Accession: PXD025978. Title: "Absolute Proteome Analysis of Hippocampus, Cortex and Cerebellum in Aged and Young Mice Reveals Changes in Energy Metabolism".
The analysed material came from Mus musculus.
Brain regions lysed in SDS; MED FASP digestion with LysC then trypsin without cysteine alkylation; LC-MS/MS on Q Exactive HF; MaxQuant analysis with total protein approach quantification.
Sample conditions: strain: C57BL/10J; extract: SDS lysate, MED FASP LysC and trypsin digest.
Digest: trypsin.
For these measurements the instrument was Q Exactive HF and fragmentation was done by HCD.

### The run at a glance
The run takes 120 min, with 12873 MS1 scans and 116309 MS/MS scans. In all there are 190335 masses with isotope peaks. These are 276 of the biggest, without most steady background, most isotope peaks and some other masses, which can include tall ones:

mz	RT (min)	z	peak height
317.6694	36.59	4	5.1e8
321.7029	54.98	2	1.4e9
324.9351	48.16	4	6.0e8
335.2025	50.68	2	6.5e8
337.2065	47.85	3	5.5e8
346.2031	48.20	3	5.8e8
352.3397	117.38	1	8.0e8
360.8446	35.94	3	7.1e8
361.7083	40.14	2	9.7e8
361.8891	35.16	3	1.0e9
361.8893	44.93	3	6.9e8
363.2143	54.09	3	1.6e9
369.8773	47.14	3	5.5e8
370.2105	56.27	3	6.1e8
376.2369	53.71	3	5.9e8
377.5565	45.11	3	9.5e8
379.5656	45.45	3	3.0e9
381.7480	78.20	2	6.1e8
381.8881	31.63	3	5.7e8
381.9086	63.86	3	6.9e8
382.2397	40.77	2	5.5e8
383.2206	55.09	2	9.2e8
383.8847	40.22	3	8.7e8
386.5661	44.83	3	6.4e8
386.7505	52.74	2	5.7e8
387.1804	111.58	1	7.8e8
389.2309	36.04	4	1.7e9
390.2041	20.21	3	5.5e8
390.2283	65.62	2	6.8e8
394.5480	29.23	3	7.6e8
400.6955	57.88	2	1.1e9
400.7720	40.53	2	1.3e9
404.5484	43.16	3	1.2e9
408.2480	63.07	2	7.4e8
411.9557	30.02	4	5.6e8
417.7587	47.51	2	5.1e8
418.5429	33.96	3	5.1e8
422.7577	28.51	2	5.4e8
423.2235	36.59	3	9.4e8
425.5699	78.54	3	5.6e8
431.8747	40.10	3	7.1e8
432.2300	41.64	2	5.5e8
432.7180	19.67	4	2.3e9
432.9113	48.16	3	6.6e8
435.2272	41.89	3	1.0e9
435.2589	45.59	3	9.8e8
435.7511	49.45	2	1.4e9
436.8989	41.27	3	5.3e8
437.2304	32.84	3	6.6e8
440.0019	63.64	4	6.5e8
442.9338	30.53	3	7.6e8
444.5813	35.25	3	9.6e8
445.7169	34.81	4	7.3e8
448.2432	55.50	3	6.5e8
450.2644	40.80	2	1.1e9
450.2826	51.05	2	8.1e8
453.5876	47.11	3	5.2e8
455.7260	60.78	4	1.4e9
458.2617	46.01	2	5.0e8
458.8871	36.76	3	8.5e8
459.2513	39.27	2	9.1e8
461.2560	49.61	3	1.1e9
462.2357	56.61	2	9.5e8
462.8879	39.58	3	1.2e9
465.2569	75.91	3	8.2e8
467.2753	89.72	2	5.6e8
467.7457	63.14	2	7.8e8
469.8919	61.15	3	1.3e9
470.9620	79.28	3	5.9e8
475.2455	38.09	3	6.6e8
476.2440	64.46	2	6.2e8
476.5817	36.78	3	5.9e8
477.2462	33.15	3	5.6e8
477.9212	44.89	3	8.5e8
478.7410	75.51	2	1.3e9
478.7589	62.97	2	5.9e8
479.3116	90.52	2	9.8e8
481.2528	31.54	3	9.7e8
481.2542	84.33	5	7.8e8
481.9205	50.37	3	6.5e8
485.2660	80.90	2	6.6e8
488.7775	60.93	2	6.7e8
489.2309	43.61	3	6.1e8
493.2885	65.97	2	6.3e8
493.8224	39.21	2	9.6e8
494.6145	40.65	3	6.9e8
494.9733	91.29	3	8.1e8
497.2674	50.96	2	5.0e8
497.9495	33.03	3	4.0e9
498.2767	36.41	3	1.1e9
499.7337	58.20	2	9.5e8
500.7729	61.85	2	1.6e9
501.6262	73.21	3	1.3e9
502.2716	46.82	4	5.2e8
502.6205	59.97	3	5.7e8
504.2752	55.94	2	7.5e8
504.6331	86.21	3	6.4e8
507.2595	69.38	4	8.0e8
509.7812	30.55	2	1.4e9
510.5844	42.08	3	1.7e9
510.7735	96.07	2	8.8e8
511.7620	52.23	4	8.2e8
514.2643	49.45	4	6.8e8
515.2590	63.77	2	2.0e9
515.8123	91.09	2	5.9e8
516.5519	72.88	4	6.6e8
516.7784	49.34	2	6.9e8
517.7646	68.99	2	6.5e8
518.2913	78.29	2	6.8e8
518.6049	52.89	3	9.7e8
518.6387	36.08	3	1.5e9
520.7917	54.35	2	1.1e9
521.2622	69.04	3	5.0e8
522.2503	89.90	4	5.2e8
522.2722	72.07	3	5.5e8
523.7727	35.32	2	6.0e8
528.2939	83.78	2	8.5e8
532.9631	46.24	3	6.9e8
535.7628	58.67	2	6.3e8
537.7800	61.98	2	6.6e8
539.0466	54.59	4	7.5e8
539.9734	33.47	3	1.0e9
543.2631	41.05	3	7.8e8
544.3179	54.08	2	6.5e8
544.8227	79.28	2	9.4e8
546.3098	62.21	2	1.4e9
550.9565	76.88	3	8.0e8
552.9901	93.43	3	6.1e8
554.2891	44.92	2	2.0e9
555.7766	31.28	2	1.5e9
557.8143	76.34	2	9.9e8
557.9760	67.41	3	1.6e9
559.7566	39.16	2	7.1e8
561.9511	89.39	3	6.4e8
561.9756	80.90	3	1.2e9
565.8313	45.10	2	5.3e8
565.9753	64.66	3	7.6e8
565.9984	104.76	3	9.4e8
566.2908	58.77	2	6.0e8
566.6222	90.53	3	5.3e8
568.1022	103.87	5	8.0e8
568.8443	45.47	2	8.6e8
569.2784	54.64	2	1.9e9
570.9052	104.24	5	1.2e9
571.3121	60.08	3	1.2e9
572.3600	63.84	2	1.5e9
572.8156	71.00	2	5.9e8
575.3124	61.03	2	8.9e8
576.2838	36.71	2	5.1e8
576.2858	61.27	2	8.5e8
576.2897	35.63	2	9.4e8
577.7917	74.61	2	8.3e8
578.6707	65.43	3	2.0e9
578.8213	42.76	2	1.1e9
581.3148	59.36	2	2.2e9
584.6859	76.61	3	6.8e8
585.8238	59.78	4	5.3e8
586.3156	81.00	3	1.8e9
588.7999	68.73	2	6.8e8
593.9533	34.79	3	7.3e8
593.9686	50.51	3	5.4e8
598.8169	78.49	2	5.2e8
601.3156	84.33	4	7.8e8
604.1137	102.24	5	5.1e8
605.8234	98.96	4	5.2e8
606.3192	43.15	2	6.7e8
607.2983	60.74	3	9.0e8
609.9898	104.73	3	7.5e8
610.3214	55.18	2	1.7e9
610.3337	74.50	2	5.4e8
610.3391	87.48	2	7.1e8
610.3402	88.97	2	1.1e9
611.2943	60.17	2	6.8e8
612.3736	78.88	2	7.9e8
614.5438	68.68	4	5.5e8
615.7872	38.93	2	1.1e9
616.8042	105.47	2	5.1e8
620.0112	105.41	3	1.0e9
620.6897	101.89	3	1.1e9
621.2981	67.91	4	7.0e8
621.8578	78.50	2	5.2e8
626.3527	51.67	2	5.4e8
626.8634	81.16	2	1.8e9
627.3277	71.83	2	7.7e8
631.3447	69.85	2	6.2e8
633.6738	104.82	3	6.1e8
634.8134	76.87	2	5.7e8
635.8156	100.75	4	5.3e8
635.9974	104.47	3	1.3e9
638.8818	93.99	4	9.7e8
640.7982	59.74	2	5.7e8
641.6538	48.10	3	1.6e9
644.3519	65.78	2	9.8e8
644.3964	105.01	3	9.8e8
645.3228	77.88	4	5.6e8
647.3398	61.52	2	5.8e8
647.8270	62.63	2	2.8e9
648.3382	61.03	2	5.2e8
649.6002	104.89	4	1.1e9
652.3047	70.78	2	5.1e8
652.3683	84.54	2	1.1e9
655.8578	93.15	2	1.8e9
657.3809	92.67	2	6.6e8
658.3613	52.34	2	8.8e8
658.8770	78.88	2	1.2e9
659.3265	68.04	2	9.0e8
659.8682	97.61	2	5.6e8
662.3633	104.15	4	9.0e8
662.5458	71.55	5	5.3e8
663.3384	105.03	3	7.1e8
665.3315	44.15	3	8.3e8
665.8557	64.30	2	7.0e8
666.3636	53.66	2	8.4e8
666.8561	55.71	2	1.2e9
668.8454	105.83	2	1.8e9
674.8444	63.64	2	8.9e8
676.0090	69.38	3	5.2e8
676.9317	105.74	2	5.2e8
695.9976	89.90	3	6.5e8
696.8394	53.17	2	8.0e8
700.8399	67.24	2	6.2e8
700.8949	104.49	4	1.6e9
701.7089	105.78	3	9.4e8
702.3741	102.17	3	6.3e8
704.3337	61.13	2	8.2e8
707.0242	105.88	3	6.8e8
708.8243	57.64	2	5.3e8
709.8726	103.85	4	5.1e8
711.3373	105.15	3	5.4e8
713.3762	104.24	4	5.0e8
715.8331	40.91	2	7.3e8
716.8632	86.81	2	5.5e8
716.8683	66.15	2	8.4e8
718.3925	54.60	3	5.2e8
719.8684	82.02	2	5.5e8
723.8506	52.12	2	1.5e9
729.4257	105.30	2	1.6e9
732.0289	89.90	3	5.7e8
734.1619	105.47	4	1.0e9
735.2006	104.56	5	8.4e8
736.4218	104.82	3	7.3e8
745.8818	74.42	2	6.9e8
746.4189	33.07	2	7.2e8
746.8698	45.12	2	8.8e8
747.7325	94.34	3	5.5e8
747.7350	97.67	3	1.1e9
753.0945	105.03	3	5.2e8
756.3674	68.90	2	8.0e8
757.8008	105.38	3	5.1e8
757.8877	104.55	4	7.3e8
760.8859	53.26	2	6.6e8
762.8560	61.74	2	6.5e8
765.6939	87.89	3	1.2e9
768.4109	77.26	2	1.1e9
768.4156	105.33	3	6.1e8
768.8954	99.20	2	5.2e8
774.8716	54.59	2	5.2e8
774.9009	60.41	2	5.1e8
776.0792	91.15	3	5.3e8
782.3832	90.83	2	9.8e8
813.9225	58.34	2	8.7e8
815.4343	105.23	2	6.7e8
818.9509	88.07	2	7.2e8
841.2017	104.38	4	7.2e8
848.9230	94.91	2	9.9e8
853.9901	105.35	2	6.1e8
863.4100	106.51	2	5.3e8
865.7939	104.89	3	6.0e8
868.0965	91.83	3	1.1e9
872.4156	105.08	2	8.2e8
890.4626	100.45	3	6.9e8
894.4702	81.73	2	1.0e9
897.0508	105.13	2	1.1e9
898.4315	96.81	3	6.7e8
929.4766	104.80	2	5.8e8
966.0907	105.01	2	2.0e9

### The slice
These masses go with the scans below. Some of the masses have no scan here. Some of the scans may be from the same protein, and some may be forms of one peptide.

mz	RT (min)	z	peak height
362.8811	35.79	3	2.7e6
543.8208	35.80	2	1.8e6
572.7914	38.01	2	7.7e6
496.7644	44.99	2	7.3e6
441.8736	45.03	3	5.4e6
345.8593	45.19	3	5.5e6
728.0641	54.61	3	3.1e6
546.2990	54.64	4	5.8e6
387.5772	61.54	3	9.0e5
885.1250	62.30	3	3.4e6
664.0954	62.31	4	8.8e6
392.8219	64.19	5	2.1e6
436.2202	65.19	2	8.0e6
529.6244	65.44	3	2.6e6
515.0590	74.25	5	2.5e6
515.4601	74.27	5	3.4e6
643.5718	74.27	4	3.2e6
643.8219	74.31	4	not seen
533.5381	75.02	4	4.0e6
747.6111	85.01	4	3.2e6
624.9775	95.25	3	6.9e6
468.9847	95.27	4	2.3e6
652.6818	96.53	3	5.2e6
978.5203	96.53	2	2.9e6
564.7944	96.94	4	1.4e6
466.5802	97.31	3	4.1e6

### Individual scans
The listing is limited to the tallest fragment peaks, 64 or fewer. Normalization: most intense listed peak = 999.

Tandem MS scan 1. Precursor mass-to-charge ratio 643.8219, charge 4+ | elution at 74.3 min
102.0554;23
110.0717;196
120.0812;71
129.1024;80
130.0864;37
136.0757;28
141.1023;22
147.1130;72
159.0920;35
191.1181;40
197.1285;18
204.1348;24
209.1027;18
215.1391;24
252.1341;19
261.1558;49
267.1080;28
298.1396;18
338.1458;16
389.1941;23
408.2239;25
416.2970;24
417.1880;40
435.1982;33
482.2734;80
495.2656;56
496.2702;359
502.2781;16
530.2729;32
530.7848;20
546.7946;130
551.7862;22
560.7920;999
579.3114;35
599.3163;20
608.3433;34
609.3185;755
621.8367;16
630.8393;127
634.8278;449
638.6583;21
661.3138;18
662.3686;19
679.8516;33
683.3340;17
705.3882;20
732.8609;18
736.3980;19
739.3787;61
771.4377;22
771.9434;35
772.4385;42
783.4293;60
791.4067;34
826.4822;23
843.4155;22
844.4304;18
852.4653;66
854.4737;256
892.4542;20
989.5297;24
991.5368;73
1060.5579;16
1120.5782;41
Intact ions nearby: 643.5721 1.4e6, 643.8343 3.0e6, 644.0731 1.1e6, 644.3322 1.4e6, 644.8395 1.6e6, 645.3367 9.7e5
Leading candidate: AFWDVHRPVPGCVNTTEMDIRK picked at isotope +1
Assignment confidence: probable
Protein: Regulator of G-protein signaling 6 (Rgs6, Q9Z2H2)
Ions assigned:
102.0554	immonium E
110.0717	immonium H
120.0812	immonium F
129.1024	y1-H2O
130.0864	y1-NH3
147.1130	y1
159.0920	immonium W
191.1181	a2
416.2970	y3
662.3686	y5
683.3340	b12 2+
732.8609	b13 2+
791.4067	y6
892.4542	y7

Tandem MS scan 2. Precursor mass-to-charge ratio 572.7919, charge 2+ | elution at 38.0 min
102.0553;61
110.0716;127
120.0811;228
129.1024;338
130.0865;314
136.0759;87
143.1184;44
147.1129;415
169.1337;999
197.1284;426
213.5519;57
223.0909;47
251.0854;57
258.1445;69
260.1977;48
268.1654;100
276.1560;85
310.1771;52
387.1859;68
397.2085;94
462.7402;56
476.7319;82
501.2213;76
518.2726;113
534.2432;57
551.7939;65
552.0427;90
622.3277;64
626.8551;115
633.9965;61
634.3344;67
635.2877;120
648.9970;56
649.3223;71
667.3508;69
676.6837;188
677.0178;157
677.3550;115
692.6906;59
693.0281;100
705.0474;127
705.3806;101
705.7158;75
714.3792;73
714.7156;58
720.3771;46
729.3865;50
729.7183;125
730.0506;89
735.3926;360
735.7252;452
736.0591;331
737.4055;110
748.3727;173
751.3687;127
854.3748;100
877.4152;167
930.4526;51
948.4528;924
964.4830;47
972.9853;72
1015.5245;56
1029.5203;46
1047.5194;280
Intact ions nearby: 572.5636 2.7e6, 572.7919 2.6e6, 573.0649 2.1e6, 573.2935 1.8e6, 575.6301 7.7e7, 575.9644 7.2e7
Leading candidate: PVAELTEEEK
Assignment confidence: confident
Protein: Small ribosomal subunit protein uS7m (Mrps7, Q80X85)
Ions assigned:
102.0553	immonium E
129.1024	y1-H2O
130.0865	y1-NH3
147.1129	y1
169.1337	a2
197.1284	b2
258.1445	y2-H2O
268.1654	b3
276.1560	y2
387.1859	y3-H2O
397.2085	b4
534.2432	y4
635.2877	y5
748.3727	y6
877.4152	y7
948.4528	y8
1047.5194	y9

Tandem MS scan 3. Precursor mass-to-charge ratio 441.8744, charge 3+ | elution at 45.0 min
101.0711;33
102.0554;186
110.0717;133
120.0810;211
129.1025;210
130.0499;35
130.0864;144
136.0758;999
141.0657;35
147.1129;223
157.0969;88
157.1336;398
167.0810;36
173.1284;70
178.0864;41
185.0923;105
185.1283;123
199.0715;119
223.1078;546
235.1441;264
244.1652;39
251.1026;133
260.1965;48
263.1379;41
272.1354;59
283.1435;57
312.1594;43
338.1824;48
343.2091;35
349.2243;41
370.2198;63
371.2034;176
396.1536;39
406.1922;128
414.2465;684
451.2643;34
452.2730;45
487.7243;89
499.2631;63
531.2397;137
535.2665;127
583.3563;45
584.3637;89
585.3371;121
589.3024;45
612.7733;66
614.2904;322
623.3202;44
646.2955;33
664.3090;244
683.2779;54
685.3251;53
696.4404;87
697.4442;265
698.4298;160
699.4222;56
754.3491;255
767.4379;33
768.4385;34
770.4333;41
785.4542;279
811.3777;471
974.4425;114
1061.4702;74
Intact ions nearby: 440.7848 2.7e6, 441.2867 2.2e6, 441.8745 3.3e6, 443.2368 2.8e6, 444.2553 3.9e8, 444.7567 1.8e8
Leading candidate: VYSYFECREK
Assignment confidence: confident
Protein: Nicotinamide phosphoribosyltransferase (Nampt, Q99KQ4)
Ions assigned:
102.0554	immonium E
120.0810	immonium F
129.1025	y1-H2O
130.0864	y1-NH3
136.0758	immonium Y
147.1129	y1
223.1078	internal YS-CO
235.1441	a2
251.1026	internal YS
263.1379	b2
406.1922	y6 2+
414.2465	y3-H2O
487.7243	y7 2+
531.2397	y8 2+
535.2665	y4
612.7733	y9 2+
646.2955	y5-H2O
664.3090	y5
811.3777	y6
974.4425	y7
1061.4702	y8

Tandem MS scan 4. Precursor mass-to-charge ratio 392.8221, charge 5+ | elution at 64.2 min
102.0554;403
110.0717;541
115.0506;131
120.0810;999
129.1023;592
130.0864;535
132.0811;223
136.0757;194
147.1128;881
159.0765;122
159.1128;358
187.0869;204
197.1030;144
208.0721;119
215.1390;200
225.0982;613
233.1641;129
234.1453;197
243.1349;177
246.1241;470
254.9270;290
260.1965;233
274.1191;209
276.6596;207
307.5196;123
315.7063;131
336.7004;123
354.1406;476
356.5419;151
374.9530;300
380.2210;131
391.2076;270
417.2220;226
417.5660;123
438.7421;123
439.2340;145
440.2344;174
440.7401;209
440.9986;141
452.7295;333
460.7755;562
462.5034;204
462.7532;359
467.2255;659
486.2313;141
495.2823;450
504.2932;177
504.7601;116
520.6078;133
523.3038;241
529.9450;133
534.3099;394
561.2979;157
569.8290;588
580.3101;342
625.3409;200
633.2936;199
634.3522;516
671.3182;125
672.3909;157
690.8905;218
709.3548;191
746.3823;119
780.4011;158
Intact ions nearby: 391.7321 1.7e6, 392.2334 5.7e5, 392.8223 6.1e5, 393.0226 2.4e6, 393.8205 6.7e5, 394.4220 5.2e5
Leading candidate: LSHELLEAFHNRGPVIK
Assignment confidence: confident
Protein: Small ribosomal subunit protein uS7m (Mrps7, Q80X85)
Ions assigned:
102.0554	immonium E
110.0717	immonium H
120.0810	immonium F
129.1023	y1-H2O
130.0864	y1-NH3
147.1128	y1
260.1965	y2
307.5196	y8 3+
354.1406	internal SHE
356.5419	y9 3+
380.2210	y10 3+
439.2340	a4
460.7755	y8 2+
467.2255	b4
534.3099	y9 2+
569.8290	y10 2+
580.3101	b5
625.3409	y11-H2O 2+
634.3522	y11 2+
690.8905	y12 2+

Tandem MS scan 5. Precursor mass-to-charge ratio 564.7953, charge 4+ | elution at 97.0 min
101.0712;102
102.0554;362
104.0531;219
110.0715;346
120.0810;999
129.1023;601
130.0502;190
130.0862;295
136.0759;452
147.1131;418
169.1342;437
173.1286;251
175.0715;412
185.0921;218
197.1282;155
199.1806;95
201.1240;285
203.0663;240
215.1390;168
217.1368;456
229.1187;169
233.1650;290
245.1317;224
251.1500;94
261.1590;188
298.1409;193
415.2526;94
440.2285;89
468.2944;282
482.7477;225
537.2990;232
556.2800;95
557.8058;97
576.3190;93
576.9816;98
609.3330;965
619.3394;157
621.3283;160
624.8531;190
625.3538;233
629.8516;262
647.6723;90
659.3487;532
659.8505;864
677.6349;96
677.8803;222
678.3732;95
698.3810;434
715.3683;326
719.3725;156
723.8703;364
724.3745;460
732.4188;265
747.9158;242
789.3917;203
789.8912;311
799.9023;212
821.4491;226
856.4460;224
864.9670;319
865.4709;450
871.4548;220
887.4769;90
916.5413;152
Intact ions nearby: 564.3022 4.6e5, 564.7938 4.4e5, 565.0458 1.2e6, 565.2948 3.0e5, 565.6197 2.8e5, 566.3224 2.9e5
Leading candidate: DSLDPSFVHASRLLAEEIEK
Assignment confidence: probable
Protein: KH domain-containing, RNA-binding, signal transduction-associated protein 2 (Khdrbs2, Q9WU01)
Ions assigned:
102.0554	immonium E
110.0715	immonium H
120.0810	immonium F
129.1023	y1-H2O
130.0862	y1-NH3
147.1131	y1
175.0715	a2
203.0663	b2
298.1409	b3-H2O
576.9816	y15 3+
609.3330	y16 3+
629.8516	y11 2+
647.6723	y17 3+
698.3810	y12 2+
747.9158	y13 2+
821.4491	y14 2+
856.4460	y15-NH3 2+
864.9670	y15 2+
865.4709	y15 2+ M+1

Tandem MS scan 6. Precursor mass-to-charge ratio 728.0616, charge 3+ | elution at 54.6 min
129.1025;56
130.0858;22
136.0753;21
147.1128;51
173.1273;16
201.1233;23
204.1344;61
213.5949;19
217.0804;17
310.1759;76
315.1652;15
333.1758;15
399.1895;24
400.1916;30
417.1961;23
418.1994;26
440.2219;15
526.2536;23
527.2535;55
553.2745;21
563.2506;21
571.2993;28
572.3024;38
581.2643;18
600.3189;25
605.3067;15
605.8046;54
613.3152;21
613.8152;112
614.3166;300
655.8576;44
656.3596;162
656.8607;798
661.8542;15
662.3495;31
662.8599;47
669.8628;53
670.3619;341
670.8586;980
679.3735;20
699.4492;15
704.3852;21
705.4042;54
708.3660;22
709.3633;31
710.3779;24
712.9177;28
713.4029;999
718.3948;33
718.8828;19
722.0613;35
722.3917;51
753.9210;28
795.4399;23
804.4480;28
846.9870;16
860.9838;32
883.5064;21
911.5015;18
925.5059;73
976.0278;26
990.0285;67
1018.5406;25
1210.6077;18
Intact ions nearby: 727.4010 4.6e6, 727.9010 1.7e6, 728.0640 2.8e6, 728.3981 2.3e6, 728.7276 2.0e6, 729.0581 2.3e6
Leading candidate: GRLSLHRTPAGNFVTLEEGK
Assignment confidence: probable
Protein: Nicotinamide phosphoribosyltransferase (Nampt, Q99KQ4)
Ions assigned:
129.1025	y1-H2O
130.0858	y1-NH3
147.1128	y1
204.1344	y2
315.1652	y3-H2O
333.1758	y3
704.3852	b13 2+
722.0613	precursor-H2O 3+
722.3917	precursor-NH3 3+
753.9210	b14 2+
795.4399	b15-H2O 2+
804.4480	b15 2+
860.9838	b16 2+
925.5059	b17 2+
976.0278	y18-H2O 2+
990.0285	b18 2+
1018.5406	b19 2+

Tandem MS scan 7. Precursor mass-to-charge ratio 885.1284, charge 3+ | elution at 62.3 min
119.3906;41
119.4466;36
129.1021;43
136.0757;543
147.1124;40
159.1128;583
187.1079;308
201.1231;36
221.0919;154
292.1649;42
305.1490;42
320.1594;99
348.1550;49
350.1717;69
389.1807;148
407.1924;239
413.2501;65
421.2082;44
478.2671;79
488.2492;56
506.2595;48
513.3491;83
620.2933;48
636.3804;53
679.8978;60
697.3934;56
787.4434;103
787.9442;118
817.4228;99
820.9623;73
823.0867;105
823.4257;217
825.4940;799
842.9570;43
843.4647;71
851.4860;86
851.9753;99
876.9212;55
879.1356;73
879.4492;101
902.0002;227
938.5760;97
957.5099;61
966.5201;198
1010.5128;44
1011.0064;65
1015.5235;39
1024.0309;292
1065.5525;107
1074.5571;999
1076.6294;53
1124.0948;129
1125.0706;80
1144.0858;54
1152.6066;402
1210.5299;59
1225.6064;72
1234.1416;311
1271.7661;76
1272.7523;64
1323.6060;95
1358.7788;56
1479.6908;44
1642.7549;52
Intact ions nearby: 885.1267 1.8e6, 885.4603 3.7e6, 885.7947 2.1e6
Leading candidate: SVYGVTDETQSQSPVHIPSQPIRK
Assignment confidence: confident
Protein: Regulator of G-protein signaling 6 (Rgs6, Q9Z2H2)
Ions assigned:
129.1021	y1-H2O
136.0757	immonium Y
147.1124	y1
159.1128	a2
187.1079	b2
201.1231	internal VT
221.0919	internal YG
320.1594	internal VYG
350.1717	b3
389.1807	b4-H2O
407.1924	b4
413.2501	y7 2+
421.2082	internal YGVT
478.2671	a5
488.2492	b5-H2O
506.2595	b5
513.3491	y4
636.3804	y11 2+
679.8978	y12 2+
787.4434	y14 2+
787.9442	y14 2+ M+1
823.0867	y22 3+
823.4257	y22 3+ M+1
825.4940	y7
842.9570	y15-NH3 2+
843.4647	y15-NH3 2+ M+1
851.4860	y15 2+
879.4492	precursor-NH3 3+
902.0002	y16 2+
938.5760	y8
957.5099	y17-H2O 2+
966.5201	y17 2+
1015.5235	y18-NH3 2+
1024.0309	y18 2+
1065.5525	y19-H2O 2+
1074.5571	y19 2+
1124.0948	y20 2+
1144.0858	y21-NH3 2+
1152.6066	y21 2+
1225.6064	y22-NH3 2+
1234.1416	y22 2+
1271.7661	y11
1358.7788	y12

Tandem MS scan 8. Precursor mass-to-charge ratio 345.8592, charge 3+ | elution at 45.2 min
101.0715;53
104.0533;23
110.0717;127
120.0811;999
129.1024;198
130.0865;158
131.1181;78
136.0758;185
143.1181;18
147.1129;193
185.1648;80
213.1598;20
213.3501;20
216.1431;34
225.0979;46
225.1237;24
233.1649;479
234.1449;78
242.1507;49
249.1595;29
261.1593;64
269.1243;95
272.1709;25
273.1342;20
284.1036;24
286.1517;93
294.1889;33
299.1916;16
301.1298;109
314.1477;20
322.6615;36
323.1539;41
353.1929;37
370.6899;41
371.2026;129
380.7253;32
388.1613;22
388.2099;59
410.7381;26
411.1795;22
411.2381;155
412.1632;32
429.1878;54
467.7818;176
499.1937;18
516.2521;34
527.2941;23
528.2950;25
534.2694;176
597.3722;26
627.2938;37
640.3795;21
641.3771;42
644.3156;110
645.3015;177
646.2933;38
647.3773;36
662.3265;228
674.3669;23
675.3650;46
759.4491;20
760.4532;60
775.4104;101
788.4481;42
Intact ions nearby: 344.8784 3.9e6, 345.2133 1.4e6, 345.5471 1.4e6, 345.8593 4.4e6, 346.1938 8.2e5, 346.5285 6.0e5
Leading candidate: LFLQYHSK
Assignment confidence: confident
Protein: Haloacid dehalogenase-like hydrolase domain-containing 5 (Hdhd5, Q91WM2)
Ions assigned:
101.0715	immonium Q
110.0717	immonium H
120.0811	immonium F
129.1024	y1-H2O
130.0865	y1-NH3
136.0758	immonium Y
147.1129	y1
225.0979	internal HS
233.1649	a2
234.1449	y2
242.1507	internal LQ
261.1593	b2
273.1342	internal YH-CO
301.1298	internal YH
322.6615	y5-H2O 2+
323.1539	y5-NH3 2+
353.1929	y3-H2O
371.2026	y3
388.1613	internal YHS
388.2099	y6 2+
429.1878	internal QYH
516.2521	y4-H2O
534.2694	y4
644.3156	y5-H2O
645.3015	y5-NH3
662.3265	y5
775.4104	y6

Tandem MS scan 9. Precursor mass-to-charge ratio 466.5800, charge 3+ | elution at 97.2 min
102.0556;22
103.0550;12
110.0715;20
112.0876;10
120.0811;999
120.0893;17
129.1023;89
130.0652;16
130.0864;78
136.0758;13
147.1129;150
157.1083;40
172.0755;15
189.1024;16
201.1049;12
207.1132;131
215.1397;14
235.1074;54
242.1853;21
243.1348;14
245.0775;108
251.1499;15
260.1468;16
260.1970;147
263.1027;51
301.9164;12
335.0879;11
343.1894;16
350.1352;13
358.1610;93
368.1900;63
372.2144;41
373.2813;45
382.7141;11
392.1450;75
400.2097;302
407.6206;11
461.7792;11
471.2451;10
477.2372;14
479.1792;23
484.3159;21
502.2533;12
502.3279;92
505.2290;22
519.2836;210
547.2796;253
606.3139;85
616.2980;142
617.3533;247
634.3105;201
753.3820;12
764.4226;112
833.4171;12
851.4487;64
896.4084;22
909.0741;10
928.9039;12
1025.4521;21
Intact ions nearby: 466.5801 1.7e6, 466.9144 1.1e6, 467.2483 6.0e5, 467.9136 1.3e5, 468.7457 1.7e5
Leading candidate: RWGFSFDEILK
Assignment confidence: confident
Protein: Regulator of G-protein signaling 6 (Rgs6, Q9Z2H2)
Ions assigned:
102.0556	immonium E
112.0876	immonium R-NH3
120.0811	immonium F
129.1023	y1-H2O
130.0864	y1-NH3
147.1129	y1
207.1132	internal FS-CO
215.1397	internal EI-CO
235.1074	internal FS
242.1853	y2-H2O
243.1348	internal EI
245.0775	internal DE
260.1970	y2
263.1027	internal FD
343.1894	b2
350.1352	internal SFD
358.1610	internal DEI
372.2144	a3
373.2813	y3
382.7141	y6 2+
392.1450	internal FDE
400.2097	b3
471.2451	internal DEIL
479.1792	internal SFDE
484.3159	y4-H2O
502.3279	y4
505.2290	internal FDEI
519.2836	a4
547.2796	b4
606.3139	a5
616.2980	b5-H2O
617.3533	y5
634.3105	b5
764.4226	y6
851.4487	y7
896.4084	b7
1025.4521	b8

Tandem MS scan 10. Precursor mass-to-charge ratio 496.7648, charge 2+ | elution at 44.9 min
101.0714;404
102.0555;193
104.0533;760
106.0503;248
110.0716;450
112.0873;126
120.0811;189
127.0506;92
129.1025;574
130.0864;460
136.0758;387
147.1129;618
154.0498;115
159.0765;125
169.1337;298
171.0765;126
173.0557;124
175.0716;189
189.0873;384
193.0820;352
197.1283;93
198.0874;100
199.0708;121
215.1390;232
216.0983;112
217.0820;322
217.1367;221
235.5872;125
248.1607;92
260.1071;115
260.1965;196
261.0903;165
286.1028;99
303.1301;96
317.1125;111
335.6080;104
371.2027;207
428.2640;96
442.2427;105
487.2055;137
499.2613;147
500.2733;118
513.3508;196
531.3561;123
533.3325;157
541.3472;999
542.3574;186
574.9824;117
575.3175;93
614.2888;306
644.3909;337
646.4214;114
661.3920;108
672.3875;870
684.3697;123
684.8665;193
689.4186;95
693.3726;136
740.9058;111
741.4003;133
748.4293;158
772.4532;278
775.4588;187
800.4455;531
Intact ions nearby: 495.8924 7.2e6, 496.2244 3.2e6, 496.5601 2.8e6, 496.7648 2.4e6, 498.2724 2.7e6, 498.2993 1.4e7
Leading candidate: RLTGLMQSS
Assignment confidence: confident
Protein: Regulator of G-protein signaling 6 (Rgs6, Q9Z2H2)
Ions assigned:
101.0714	immonium Q
104.0533	immonium M
106.0503	y1
112.0873	immonium R-NH3
175.0716	y2-H2O
193.0820	y2
303.1301	y3-H2O
428.2640	b4
513.3508	a5
541.3472	b5
644.3909	a6
672.3875	b6
772.4532	a7
800.4455	b7

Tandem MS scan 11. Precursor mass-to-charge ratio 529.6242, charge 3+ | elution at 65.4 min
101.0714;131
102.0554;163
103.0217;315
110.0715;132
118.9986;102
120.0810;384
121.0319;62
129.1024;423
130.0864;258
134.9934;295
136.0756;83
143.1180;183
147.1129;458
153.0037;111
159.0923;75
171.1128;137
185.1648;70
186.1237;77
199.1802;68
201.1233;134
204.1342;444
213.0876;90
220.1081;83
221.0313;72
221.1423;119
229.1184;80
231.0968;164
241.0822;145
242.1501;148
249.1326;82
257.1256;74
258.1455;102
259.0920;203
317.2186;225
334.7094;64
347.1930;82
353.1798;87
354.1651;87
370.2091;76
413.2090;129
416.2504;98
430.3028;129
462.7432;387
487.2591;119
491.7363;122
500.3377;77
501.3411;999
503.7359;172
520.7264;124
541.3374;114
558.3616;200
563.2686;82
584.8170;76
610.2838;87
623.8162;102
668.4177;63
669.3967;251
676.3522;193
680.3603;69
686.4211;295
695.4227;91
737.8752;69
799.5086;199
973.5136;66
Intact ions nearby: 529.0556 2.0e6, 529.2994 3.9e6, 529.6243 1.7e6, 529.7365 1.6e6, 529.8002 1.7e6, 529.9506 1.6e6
Leading candidate: VAFTGSTEVGHLIQK
Assignment confidence: probable
Protein: Aldehyde dehydrogenase X, mitochondrial (Aldh1b1, Q9CZS1)
Ions assigned:
101.0714	immonium Q
102.0554	immonium E
110.0715	immonium H
120.0810	immonium F
129.1024	y1-H2O
130.0864	y1-NH3
143.1180	a2
147.1129	y1
171.1128	b2
258.1455	y2-NH3
501.3411	y4
584.8170	y11 2+
695.4227	y6
Looks chimeric with: EEIQQLLGK/2 at m/z 529.30, with y2 204.1342, b2 259.0920, y3 317.2186, y4 430.3028, y5 558.3616, y6 686.4211, y7 799.5086

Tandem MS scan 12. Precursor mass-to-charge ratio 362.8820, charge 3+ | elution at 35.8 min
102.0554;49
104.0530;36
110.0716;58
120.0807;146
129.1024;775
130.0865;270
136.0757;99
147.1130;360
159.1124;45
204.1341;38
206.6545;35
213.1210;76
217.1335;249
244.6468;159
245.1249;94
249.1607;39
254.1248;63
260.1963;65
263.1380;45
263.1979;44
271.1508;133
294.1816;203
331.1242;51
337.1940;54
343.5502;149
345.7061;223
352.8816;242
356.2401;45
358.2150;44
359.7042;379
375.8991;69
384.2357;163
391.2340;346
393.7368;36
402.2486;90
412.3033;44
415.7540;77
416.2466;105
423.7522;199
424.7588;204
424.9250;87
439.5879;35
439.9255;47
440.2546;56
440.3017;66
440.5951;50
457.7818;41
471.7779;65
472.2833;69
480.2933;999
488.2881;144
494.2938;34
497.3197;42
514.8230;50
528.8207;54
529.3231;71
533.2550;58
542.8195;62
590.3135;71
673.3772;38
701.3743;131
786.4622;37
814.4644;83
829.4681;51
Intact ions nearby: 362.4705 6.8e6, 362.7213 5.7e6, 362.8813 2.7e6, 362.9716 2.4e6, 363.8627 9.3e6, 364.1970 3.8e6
Leading candidate: NRLLSNELK
Assignment confidence: probable
Protein: Tropomyosin 3, gamma (Tpm3, D3Z6I8)
Ions assigned:
102.0554	immonium E
129.1024	y1-H2O
130.0865	y1-NH3
147.1130	y1
249.1607	b4 2+
254.1248	b2-NH3
260.1963	y2
271.1508	b2
331.1242	internal SNE
356.2401	a3
384.2357	b3
480.2933	b4-NH3
497.3197	b4
590.3135	y5

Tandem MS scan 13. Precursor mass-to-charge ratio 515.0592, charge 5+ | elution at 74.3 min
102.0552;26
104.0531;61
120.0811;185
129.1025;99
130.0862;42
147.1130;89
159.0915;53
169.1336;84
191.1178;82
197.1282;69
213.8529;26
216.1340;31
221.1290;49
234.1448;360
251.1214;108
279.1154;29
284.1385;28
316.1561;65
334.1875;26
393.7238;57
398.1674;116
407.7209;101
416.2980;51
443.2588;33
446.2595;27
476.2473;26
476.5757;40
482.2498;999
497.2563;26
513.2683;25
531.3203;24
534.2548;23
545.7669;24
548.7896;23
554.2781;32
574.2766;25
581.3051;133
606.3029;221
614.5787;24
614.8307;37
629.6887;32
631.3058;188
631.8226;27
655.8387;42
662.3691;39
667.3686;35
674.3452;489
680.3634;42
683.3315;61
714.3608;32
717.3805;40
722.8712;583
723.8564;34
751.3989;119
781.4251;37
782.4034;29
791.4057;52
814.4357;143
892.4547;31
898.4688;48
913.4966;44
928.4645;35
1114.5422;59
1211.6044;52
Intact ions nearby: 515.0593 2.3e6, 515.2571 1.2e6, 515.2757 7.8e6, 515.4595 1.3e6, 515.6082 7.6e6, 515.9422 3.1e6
Leading candidate: AFWDVHRPVPGCVNTTEMDIRK
Assignment confidence: probable
Protein: Regulator of G-protein signaling 6 (Rgs6, Q9Z2H2)
Ions assigned:
102.0552	immonium E
104.0531	immonium M
120.0811	immonium F
129.1025	y1-H2O
130.0862	y1-NH3
147.1130	y1
159.0915	immonium W
191.1178	a2
416.2980	y3
497.2563	y8 2+
531.3203	y4
545.7669	y9-NH3 2+
554.2781	y9 2+
631.8226	b11 2+
662.3691	y5
683.3315	b12 2+
723.8564	b13-H2O 2+
791.4057	y6
892.4547	y7

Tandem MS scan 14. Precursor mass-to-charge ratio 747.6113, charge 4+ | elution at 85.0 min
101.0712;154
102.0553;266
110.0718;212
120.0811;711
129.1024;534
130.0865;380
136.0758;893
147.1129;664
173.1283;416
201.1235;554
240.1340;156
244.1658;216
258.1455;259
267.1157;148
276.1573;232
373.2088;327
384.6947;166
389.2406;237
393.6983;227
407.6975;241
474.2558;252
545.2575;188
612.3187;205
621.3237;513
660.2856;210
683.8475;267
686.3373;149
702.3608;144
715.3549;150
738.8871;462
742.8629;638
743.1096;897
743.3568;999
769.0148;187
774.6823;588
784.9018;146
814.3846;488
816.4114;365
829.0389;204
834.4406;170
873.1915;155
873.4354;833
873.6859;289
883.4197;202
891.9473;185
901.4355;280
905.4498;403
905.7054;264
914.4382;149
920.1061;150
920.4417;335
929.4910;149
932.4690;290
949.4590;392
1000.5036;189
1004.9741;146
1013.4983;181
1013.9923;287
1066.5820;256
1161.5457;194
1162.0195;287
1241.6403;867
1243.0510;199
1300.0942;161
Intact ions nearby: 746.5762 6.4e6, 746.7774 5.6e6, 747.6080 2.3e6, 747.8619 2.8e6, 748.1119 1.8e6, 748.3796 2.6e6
Leading candidate: EVYREHFQDDVFNERGWNYILEK picked at isotope +1
Assignment confidence: confident
Protein: Nicotinamide phosphoribosyltransferase (Nampt, Q99KQ4)
Ions assigned:
101.0712	immonium Q
102.0553	a1
110.0718	immonium H
120.0811	immonium F
129.1024	y1-H2O
130.0865	y1-NH3
136.0758	immonium Y
147.1129	y1
201.1235	a2
258.1455	y2-H2O
276.1573	y2
389.2406	y3
407.6975	b6 2+
474.2558	y7-H2O 2+
545.2575	b8 2+
660.2856	b10 2+
702.3608	y11-H2O 2+
742.8629	precursor-H2O 4+
743.1096	precursor-NH3 4+
743.3568	precursor-NH3 4+ M+1
774.6823	b18 3+
784.9018	y12 2+
814.3846	b6
829.0389	b19 3+
834.4406	y13 2+
883.4197	y14-NH3 2+
891.9473	y14 2+
920.1061	y21 3+
920.4417	y21 3+ M+1
949.4590	y15 2+
1004.9741	y16-NH3 2+
1013.4983	y16 2+
1013.9923	y16 2+ M+1
1243.0510	b19 2+

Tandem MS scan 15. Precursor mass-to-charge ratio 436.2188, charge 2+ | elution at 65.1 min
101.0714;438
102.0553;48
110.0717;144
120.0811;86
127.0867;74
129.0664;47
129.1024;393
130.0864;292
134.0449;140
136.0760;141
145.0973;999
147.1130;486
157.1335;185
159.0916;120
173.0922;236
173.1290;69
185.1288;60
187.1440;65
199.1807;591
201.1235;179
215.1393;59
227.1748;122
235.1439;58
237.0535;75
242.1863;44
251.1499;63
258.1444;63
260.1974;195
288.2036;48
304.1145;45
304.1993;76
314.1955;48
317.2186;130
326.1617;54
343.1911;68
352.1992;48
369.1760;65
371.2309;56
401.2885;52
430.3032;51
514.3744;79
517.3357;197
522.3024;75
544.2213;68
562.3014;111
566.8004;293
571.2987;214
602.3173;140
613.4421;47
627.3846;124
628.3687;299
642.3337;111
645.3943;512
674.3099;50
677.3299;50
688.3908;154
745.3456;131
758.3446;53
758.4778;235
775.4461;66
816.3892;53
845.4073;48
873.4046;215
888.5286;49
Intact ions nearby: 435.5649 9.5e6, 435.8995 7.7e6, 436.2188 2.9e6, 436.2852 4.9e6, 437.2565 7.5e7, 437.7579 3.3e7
Leading candidate: LTLHGLCD
Assignment confidence: probable
Protein: Tropomyosin 3, gamma (Tpm3, D3Z6I8)
Ions assigned:
110.0717	immonium H
134.0449	y1
187.1440	a2
215.1393	b2
237.0535	y2
522.3024	b5
544.2213	y5
758.3446	y7

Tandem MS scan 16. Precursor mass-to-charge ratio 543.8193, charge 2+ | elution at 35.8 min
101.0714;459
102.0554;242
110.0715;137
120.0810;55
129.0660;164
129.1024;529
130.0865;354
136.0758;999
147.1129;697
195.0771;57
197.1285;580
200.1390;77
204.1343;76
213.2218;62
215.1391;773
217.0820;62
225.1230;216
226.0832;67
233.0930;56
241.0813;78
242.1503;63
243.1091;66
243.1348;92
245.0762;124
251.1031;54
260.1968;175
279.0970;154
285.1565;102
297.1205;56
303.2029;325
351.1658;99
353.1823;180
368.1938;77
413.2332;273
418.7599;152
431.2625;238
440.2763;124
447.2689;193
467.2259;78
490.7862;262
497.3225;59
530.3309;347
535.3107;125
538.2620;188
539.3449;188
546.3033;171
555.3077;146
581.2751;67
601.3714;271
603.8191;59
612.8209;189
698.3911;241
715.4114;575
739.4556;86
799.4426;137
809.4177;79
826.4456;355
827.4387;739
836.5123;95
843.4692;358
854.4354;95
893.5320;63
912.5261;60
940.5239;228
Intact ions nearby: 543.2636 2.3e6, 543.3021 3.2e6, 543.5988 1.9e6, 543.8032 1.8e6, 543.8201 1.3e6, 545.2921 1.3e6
Same neutral mass as scan 12, at another charge and at about the same time. Recurring here: scan 12's b4, y1 and y2.
Leading candidate: NRLLSNELK
Assignment confidence: probable
Protein: Tropomyosin 3, gamma (Tpm3, D3Z6I8)
Ions assigned:
102.0554	immonium E
129.1024	y1-H2O
130.0865	y1-NH3
147.1129	y1
260.1968	y2
497.3225	b4
535.3107	precursor-NH3 2+
698.3911	b6
799.4426	a7
827.4387	b7
912.5261	a8
940.5239	b8
Looks chimeric with: EIQNAVQGVK/2 at m/z 543.30, with b2 243.1348, y3 303.2029, y4 431.2625, y5 530.3309, y6 601.3714, y7 715.4114, y8 843.4692

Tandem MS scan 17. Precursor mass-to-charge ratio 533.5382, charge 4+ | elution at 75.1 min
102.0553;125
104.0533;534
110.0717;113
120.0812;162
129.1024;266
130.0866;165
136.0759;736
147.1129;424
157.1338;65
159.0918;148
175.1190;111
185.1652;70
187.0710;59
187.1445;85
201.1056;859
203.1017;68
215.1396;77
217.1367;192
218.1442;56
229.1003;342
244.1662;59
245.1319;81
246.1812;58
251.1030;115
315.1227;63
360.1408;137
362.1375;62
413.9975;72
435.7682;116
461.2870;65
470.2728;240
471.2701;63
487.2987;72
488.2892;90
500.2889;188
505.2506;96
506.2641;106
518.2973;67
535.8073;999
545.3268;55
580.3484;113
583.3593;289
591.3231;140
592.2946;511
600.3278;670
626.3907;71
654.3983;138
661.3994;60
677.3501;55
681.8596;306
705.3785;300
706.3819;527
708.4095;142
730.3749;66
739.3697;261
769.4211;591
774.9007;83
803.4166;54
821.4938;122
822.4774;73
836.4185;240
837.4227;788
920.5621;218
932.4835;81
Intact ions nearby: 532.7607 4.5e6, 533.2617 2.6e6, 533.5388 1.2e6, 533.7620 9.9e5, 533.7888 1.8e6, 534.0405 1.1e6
Leading candidate: ARLELADYEAENLARLQR
Assignment confidence: confident
Protein: Regulator of G-protein signaling 6 (Rgs6, Q9Z2H2)
Ions assigned:
102.0553	immonium E
136.0759	immonium Y
175.1190	y1
215.1396	y5 3+
435.7682	y7 2+
470.2728	b4
500.2889	y8 2+
535.8073	y9 2+
583.3593	b5
591.3231	y10-H2O 2+
600.3278	y10 2+
654.3983	b6
681.8596	y11 2+
730.3749	y12-H2O 2+
739.3697	y12 2+
769.4211	b7
774.9007	y13 2+
932.4835	b8

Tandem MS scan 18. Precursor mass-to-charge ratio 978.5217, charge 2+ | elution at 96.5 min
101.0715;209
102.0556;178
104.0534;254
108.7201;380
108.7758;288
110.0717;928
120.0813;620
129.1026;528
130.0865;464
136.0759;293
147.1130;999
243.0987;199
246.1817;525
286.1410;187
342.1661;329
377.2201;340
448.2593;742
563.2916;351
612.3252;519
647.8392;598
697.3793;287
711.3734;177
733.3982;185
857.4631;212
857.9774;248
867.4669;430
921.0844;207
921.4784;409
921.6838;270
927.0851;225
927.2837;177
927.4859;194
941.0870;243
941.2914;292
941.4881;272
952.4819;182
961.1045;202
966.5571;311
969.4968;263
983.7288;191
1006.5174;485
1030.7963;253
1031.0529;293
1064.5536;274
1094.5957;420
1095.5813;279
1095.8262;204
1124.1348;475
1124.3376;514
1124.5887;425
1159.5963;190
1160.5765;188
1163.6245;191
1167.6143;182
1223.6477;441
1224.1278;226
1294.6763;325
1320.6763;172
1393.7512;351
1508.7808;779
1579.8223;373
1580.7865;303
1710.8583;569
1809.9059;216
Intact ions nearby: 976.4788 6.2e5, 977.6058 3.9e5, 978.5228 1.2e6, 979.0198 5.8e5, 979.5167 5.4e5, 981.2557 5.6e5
Leading candidate: (+42.01)-AEVQQLRVQEAVDAMVK
Assignment confidence: probable
Protein: Protein FAM136A (Fam136a, Q9CR98)
Ions assigned:
101.0715	immonium Q
102.0556	immonium E
104.0534	immonium M
129.1026	y1-H2O
130.0865	y1-NH3
147.1130	y1
243.0987	b2
246.1817	y2
286.1410	internal AVD
342.1661	b3
377.2201	y3
448.2593	y4
563.2916	y5
612.3252	b10 2+
647.8392	b11 2+
697.3793	b12 2+
711.3734	b6
733.3982	y7
857.4631	y15 2+
867.4669	b7
969.4968	precursor-H2O 2+
1094.5957	b9
1223.6477	b10
1294.6763	b11
1393.7512	b12
1508.7808	b13
1579.8223	b14
1710.8583	b15
1809.9059	b16

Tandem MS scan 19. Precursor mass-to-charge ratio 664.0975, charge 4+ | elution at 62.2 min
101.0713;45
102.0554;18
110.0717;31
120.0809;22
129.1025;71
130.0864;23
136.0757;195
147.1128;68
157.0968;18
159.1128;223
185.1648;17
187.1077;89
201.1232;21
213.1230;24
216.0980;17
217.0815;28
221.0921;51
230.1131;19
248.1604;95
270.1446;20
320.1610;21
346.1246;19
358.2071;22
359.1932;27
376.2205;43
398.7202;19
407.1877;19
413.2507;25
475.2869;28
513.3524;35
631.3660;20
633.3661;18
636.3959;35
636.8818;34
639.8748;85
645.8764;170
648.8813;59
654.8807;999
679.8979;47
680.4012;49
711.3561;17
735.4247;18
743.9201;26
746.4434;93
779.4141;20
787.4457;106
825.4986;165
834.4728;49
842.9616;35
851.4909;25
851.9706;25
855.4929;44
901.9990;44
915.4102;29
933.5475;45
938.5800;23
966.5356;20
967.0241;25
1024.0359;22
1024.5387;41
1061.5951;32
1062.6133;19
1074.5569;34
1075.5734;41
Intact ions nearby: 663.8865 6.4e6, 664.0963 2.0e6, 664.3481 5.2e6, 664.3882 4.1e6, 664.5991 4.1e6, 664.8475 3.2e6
Same neutral mass as scan 7, in a different charge state and at about the same time. Shared peaks include scan 7's y7, y7 2+, y8, y12 2+, y14 2+, y16 2+, y18 2+ and y19 2+.
Leading candidate: SVYGVTDETQSQSPVHIPSQPIRK
Assignment confidence: confident
Protein: Regulator of G-protein signaling 6 (Rgs6, Q9Z2H2)
Ions assigned:
101.0713	immonium Q
102.0554	immonium E
110.0717	immonium H
129.1025	y1-H2O
130.0864	y1-NH3
136.0757	immonium Y
147.1128	y1
159.1128	a2
187.1077	b2
320.1610	internal VYG
346.1246	internal TDE
407.1877	b4
413.2507	y7 2+
513.3524	y4
679.8979	y12 2+
680.4012	y12 2+ M+1
735.4247	y13-NH3 2+
743.9201	y13 2+
787.4457	y14 2+
825.4986	y7
842.9616	y15-NH3 2+
901.9990	y16 2+
938.5800	y8
1024.0359	y18 2+
1024.5387	y18 2+ M+1
1074.5569	y19 2+

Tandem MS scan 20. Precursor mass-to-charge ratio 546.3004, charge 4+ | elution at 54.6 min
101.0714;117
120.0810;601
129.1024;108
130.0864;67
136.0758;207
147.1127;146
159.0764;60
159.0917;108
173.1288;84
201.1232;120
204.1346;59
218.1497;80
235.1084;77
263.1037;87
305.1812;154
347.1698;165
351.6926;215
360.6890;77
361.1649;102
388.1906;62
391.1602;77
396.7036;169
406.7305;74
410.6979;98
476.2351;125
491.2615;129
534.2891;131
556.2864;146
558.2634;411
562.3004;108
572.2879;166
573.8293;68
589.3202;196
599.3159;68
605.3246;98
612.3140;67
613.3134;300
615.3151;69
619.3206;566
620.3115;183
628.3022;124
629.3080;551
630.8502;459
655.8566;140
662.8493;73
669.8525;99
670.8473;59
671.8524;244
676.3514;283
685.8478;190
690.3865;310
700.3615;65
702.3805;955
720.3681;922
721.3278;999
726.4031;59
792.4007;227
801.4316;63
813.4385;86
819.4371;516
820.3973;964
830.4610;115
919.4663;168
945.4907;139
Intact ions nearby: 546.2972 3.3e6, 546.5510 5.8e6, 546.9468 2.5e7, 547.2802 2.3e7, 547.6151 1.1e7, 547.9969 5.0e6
Leading candidate: GRLSLHRTPAGNFVTLEEGK
Assignment confidence: probable
Protein: Nicotinamide phosphoribosyltransferase (Nampt, Q99KQ4)
Ions assigned:
120.0810	immonium F
129.1024	y1-H2O
130.0864	y1-NH3
147.1127	y1
204.1346	y2
573.8293	b11 2+
630.8502	b12 2+
676.3514	y6
Looks chimeric with: AGRSADYVVTGAWSAK/3 at m/z 546.95, with y2 218.1497, y3 305.1812, y4 491.2615, b6 558.2634, y5 562.3004, y6 619.3206, y7 720.3681, b7 721.3278, y8 819.4371, b8 820.3973, b9 919.4663

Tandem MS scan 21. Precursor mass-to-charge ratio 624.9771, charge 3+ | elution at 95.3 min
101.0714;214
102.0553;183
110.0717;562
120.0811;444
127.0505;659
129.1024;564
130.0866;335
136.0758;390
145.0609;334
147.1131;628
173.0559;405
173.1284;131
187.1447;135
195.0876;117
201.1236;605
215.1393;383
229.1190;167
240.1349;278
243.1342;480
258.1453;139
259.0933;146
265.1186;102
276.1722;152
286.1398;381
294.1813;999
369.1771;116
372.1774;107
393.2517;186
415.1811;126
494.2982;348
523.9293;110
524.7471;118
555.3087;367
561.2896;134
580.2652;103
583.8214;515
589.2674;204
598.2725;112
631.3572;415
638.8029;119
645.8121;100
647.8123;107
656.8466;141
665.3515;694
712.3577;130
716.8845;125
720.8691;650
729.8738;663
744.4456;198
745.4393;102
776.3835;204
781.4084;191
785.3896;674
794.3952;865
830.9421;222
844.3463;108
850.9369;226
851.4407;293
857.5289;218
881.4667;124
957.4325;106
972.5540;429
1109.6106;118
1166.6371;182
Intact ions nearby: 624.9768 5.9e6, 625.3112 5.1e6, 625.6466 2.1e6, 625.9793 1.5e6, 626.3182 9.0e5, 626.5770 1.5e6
Leading candidate: GDLEEYGHDLLHTVFK
Assignment confidence: confident
Protein: Nicotinamide phosphoribosyltransferase (Nampt, Q99KQ4)
Ions assigned:
102.0553	immonium E
110.0717	immonium H
120.0811	immonium F
129.1024	y1-H2O
130.0866	y1-NH3
136.0758	immonium Y
145.0609	a2
147.1131	y1
173.0559	b2
173.1284	internal TV-CO
195.0876	internal GH
201.1236	internal TV
215.1393	internal LE-CO
229.1190	internal DL
243.1342	internal LE
258.1453	a3
259.0933	internal EE
276.1722	y2-H2O
286.1398	b3
294.1813	y2
372.1774	internal LEE
393.2517	y3
415.1811	b4
494.2982	y4
555.3087	y9 2+
583.8214	y10 2+
631.3572	y5
665.3515	y11 2+
720.8691	y12-H2O 2+
729.8738	y12 2+
744.4456	y6
785.3896	y13-H2O 2+
794.3952	y13 2+
850.9369	y14 2+
851.4407	y14 2+ M+1
857.5289	y7
972.5540	y8
1109.6106	y9
1166.6371	y10

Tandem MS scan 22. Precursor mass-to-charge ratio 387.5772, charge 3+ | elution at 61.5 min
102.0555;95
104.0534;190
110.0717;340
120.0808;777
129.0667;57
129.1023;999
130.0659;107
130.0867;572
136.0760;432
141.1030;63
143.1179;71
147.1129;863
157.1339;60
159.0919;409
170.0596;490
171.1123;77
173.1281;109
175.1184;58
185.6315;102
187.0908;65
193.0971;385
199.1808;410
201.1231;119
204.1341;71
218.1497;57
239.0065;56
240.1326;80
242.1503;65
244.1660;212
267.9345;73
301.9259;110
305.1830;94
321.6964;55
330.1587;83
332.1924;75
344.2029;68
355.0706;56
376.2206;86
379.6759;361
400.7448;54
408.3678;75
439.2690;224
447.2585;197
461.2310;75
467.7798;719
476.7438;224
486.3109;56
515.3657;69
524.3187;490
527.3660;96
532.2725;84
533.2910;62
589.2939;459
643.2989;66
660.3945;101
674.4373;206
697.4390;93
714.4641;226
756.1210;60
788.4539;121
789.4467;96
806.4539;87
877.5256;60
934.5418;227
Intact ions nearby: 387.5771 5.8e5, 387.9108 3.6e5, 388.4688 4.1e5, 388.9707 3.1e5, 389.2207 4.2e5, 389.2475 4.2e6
Leading candidate: ILGYIRLGQK
Assignment confidence: confident
Protein: Aldehyde dehydrogenase X, mitochondrial (Aldh1b1, Q9CZS1)
Ions assigned:
129.1023	y1-H2O
130.0867	y1-NH3
136.0760	immonium Y
147.1129	y1
199.1808	a2
332.1924	y3
439.2690	y7 2+
447.2585	b4
467.7798	y8 2+
524.3187	y9 2+
697.4390	y6-NH3
714.4641	y6
877.5256	y7
934.5418	y8

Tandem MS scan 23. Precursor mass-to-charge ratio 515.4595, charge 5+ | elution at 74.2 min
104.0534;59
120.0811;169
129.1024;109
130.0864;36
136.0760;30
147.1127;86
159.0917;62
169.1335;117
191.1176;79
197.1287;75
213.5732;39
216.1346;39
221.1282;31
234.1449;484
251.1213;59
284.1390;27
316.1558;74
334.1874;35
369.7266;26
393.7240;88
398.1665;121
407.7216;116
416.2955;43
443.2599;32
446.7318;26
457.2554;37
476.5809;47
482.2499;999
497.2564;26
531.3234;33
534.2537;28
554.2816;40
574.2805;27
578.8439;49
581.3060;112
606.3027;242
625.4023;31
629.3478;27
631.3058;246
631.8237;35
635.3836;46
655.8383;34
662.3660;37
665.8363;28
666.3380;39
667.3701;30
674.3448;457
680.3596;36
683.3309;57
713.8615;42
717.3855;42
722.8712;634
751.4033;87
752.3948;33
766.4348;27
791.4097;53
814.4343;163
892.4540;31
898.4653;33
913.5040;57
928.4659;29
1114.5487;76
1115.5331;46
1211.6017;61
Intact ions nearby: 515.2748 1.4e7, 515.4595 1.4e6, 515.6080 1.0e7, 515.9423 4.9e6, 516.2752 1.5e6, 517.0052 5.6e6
Leading candidate: AFWDVHRPVPGCVNTTEMDIRK picked at isotope +2
Assignment confidence: probable
Protein: Regulator of G-protein signaling 6 (Rgs6, Q9Z2H2)
Ions assigned:
104.0534	immonium M
120.0811	immonium F
129.1024	y1-H2O
130.0864	y1-NH3
147.1127	y1
159.0917	immonium W
191.1176	a2
416.2955	y3
446.7318	y7 2+
497.2564	y8 2+
531.3234	y4
554.2816	y9 2+
631.8237	b11 2+
662.3660	y5
683.3309	b12 2+
791.4097	y6
892.4540	y7

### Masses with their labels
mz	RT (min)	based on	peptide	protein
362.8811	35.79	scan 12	NRLLSNELK	Tpm3
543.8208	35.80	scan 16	NRLLSNELK	Tpm3
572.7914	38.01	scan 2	PVAELTEEEK	Mrps7
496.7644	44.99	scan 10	RLTGLMQSS	Rgs6
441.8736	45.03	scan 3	VYSYFECREK	Nampt
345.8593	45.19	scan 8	LFLQYHSK	Hdhd5
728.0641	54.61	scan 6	GRLSLHRTPAGNFVTLEEGK	Nampt
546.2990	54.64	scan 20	GRLSLHRTPAGNFVTLEEGK	Nampt
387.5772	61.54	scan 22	ILGYIRLGQK	Aldh1b1
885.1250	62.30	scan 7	SVYGVTDETQSQSPVHIPSQPIRK	Rgs6
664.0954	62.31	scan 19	SVYGVTDETQSQSPVHIPSQPIRK	Rgs6
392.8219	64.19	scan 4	LSHELLEAFHNRGPVIK	Mrps7
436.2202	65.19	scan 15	LTLHGLCD	Tpm3
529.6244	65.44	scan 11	VAFTGSTEVGHLIQK	Aldh1b1
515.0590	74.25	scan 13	AFWDVHRPVPGCVNTTEMDIRK	Rgs6
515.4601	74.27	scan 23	AFWDVHRPVPGCVNTTEMDIRK picked at isotope +2	Rgs6
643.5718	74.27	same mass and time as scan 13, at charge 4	AFWDVHRPVPGCVNTTEMDIRK	Rgs6
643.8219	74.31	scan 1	AFWDVHRPVPGCVNTTEMDIRK picked at isotope +1	Rgs6
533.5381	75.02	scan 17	ARLELADYEAENLARLQR	Rgs6
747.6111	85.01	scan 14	EVYREHFQDDVFNERGWNYILEK picked at isotope +1	Nampt
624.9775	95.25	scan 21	GDLEEYGHDLLHTVFK	Nampt
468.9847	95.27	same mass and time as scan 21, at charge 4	GDLEEYGHDLLHTVFK	Nampt
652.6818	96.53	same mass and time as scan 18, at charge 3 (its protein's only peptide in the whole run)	(+42.01)-AEVQQLRVQEAVDAMVK	Fam136a (rests on one peptide)
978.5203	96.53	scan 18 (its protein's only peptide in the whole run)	(+42.01)-AEVQQLRVQEAVDAMVK	Fam136a (rests on one peptide)
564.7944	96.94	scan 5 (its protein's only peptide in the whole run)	DSLDPSFVHASRLLAEEIEK	Khdrbs2 (rests on one peptide)
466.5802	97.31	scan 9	RWGFSFDEILK	Rgs6

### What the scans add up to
- Scans 1, 7, 9, 10, 13, 17, 19 and 23: 5 peptides of Regulator of G-protein signaling 6 (Rgs6, Q9Z2H2). These scans cover residues 144-161, 198-219, 232-255, 332-342 and 464-472 of its 472 residues.
- Scans 2 and 4: 2 peptides of Small ribosomal subunit protein uS7m (Mrps7, Q80X85). These scans cover residues 54-63 and 205-221 of its 242 residues.
- Scans 3, 6, 14, 20 and 21: 4 peptides of Nicotinamide phosphoribosyltransferase (Nampt, Q99KQ4). These scans cover residues 33-42, 85-107 and 428-463 of its 491 residues.
- Scans 11 and 22: 2 peptides of Aldehyde dehydrogenase X, mitochondrial (Aldh1b1, Q9CZS1). These scans cover residues 260-274 and 372-381 of its 519 residues.
- Scans 12, 15 and 16: 2 peptides of Tropomyosin 3, gamma (Tpm3, D3Z6I8). These scans cover residues 231-247 of its 247 residues.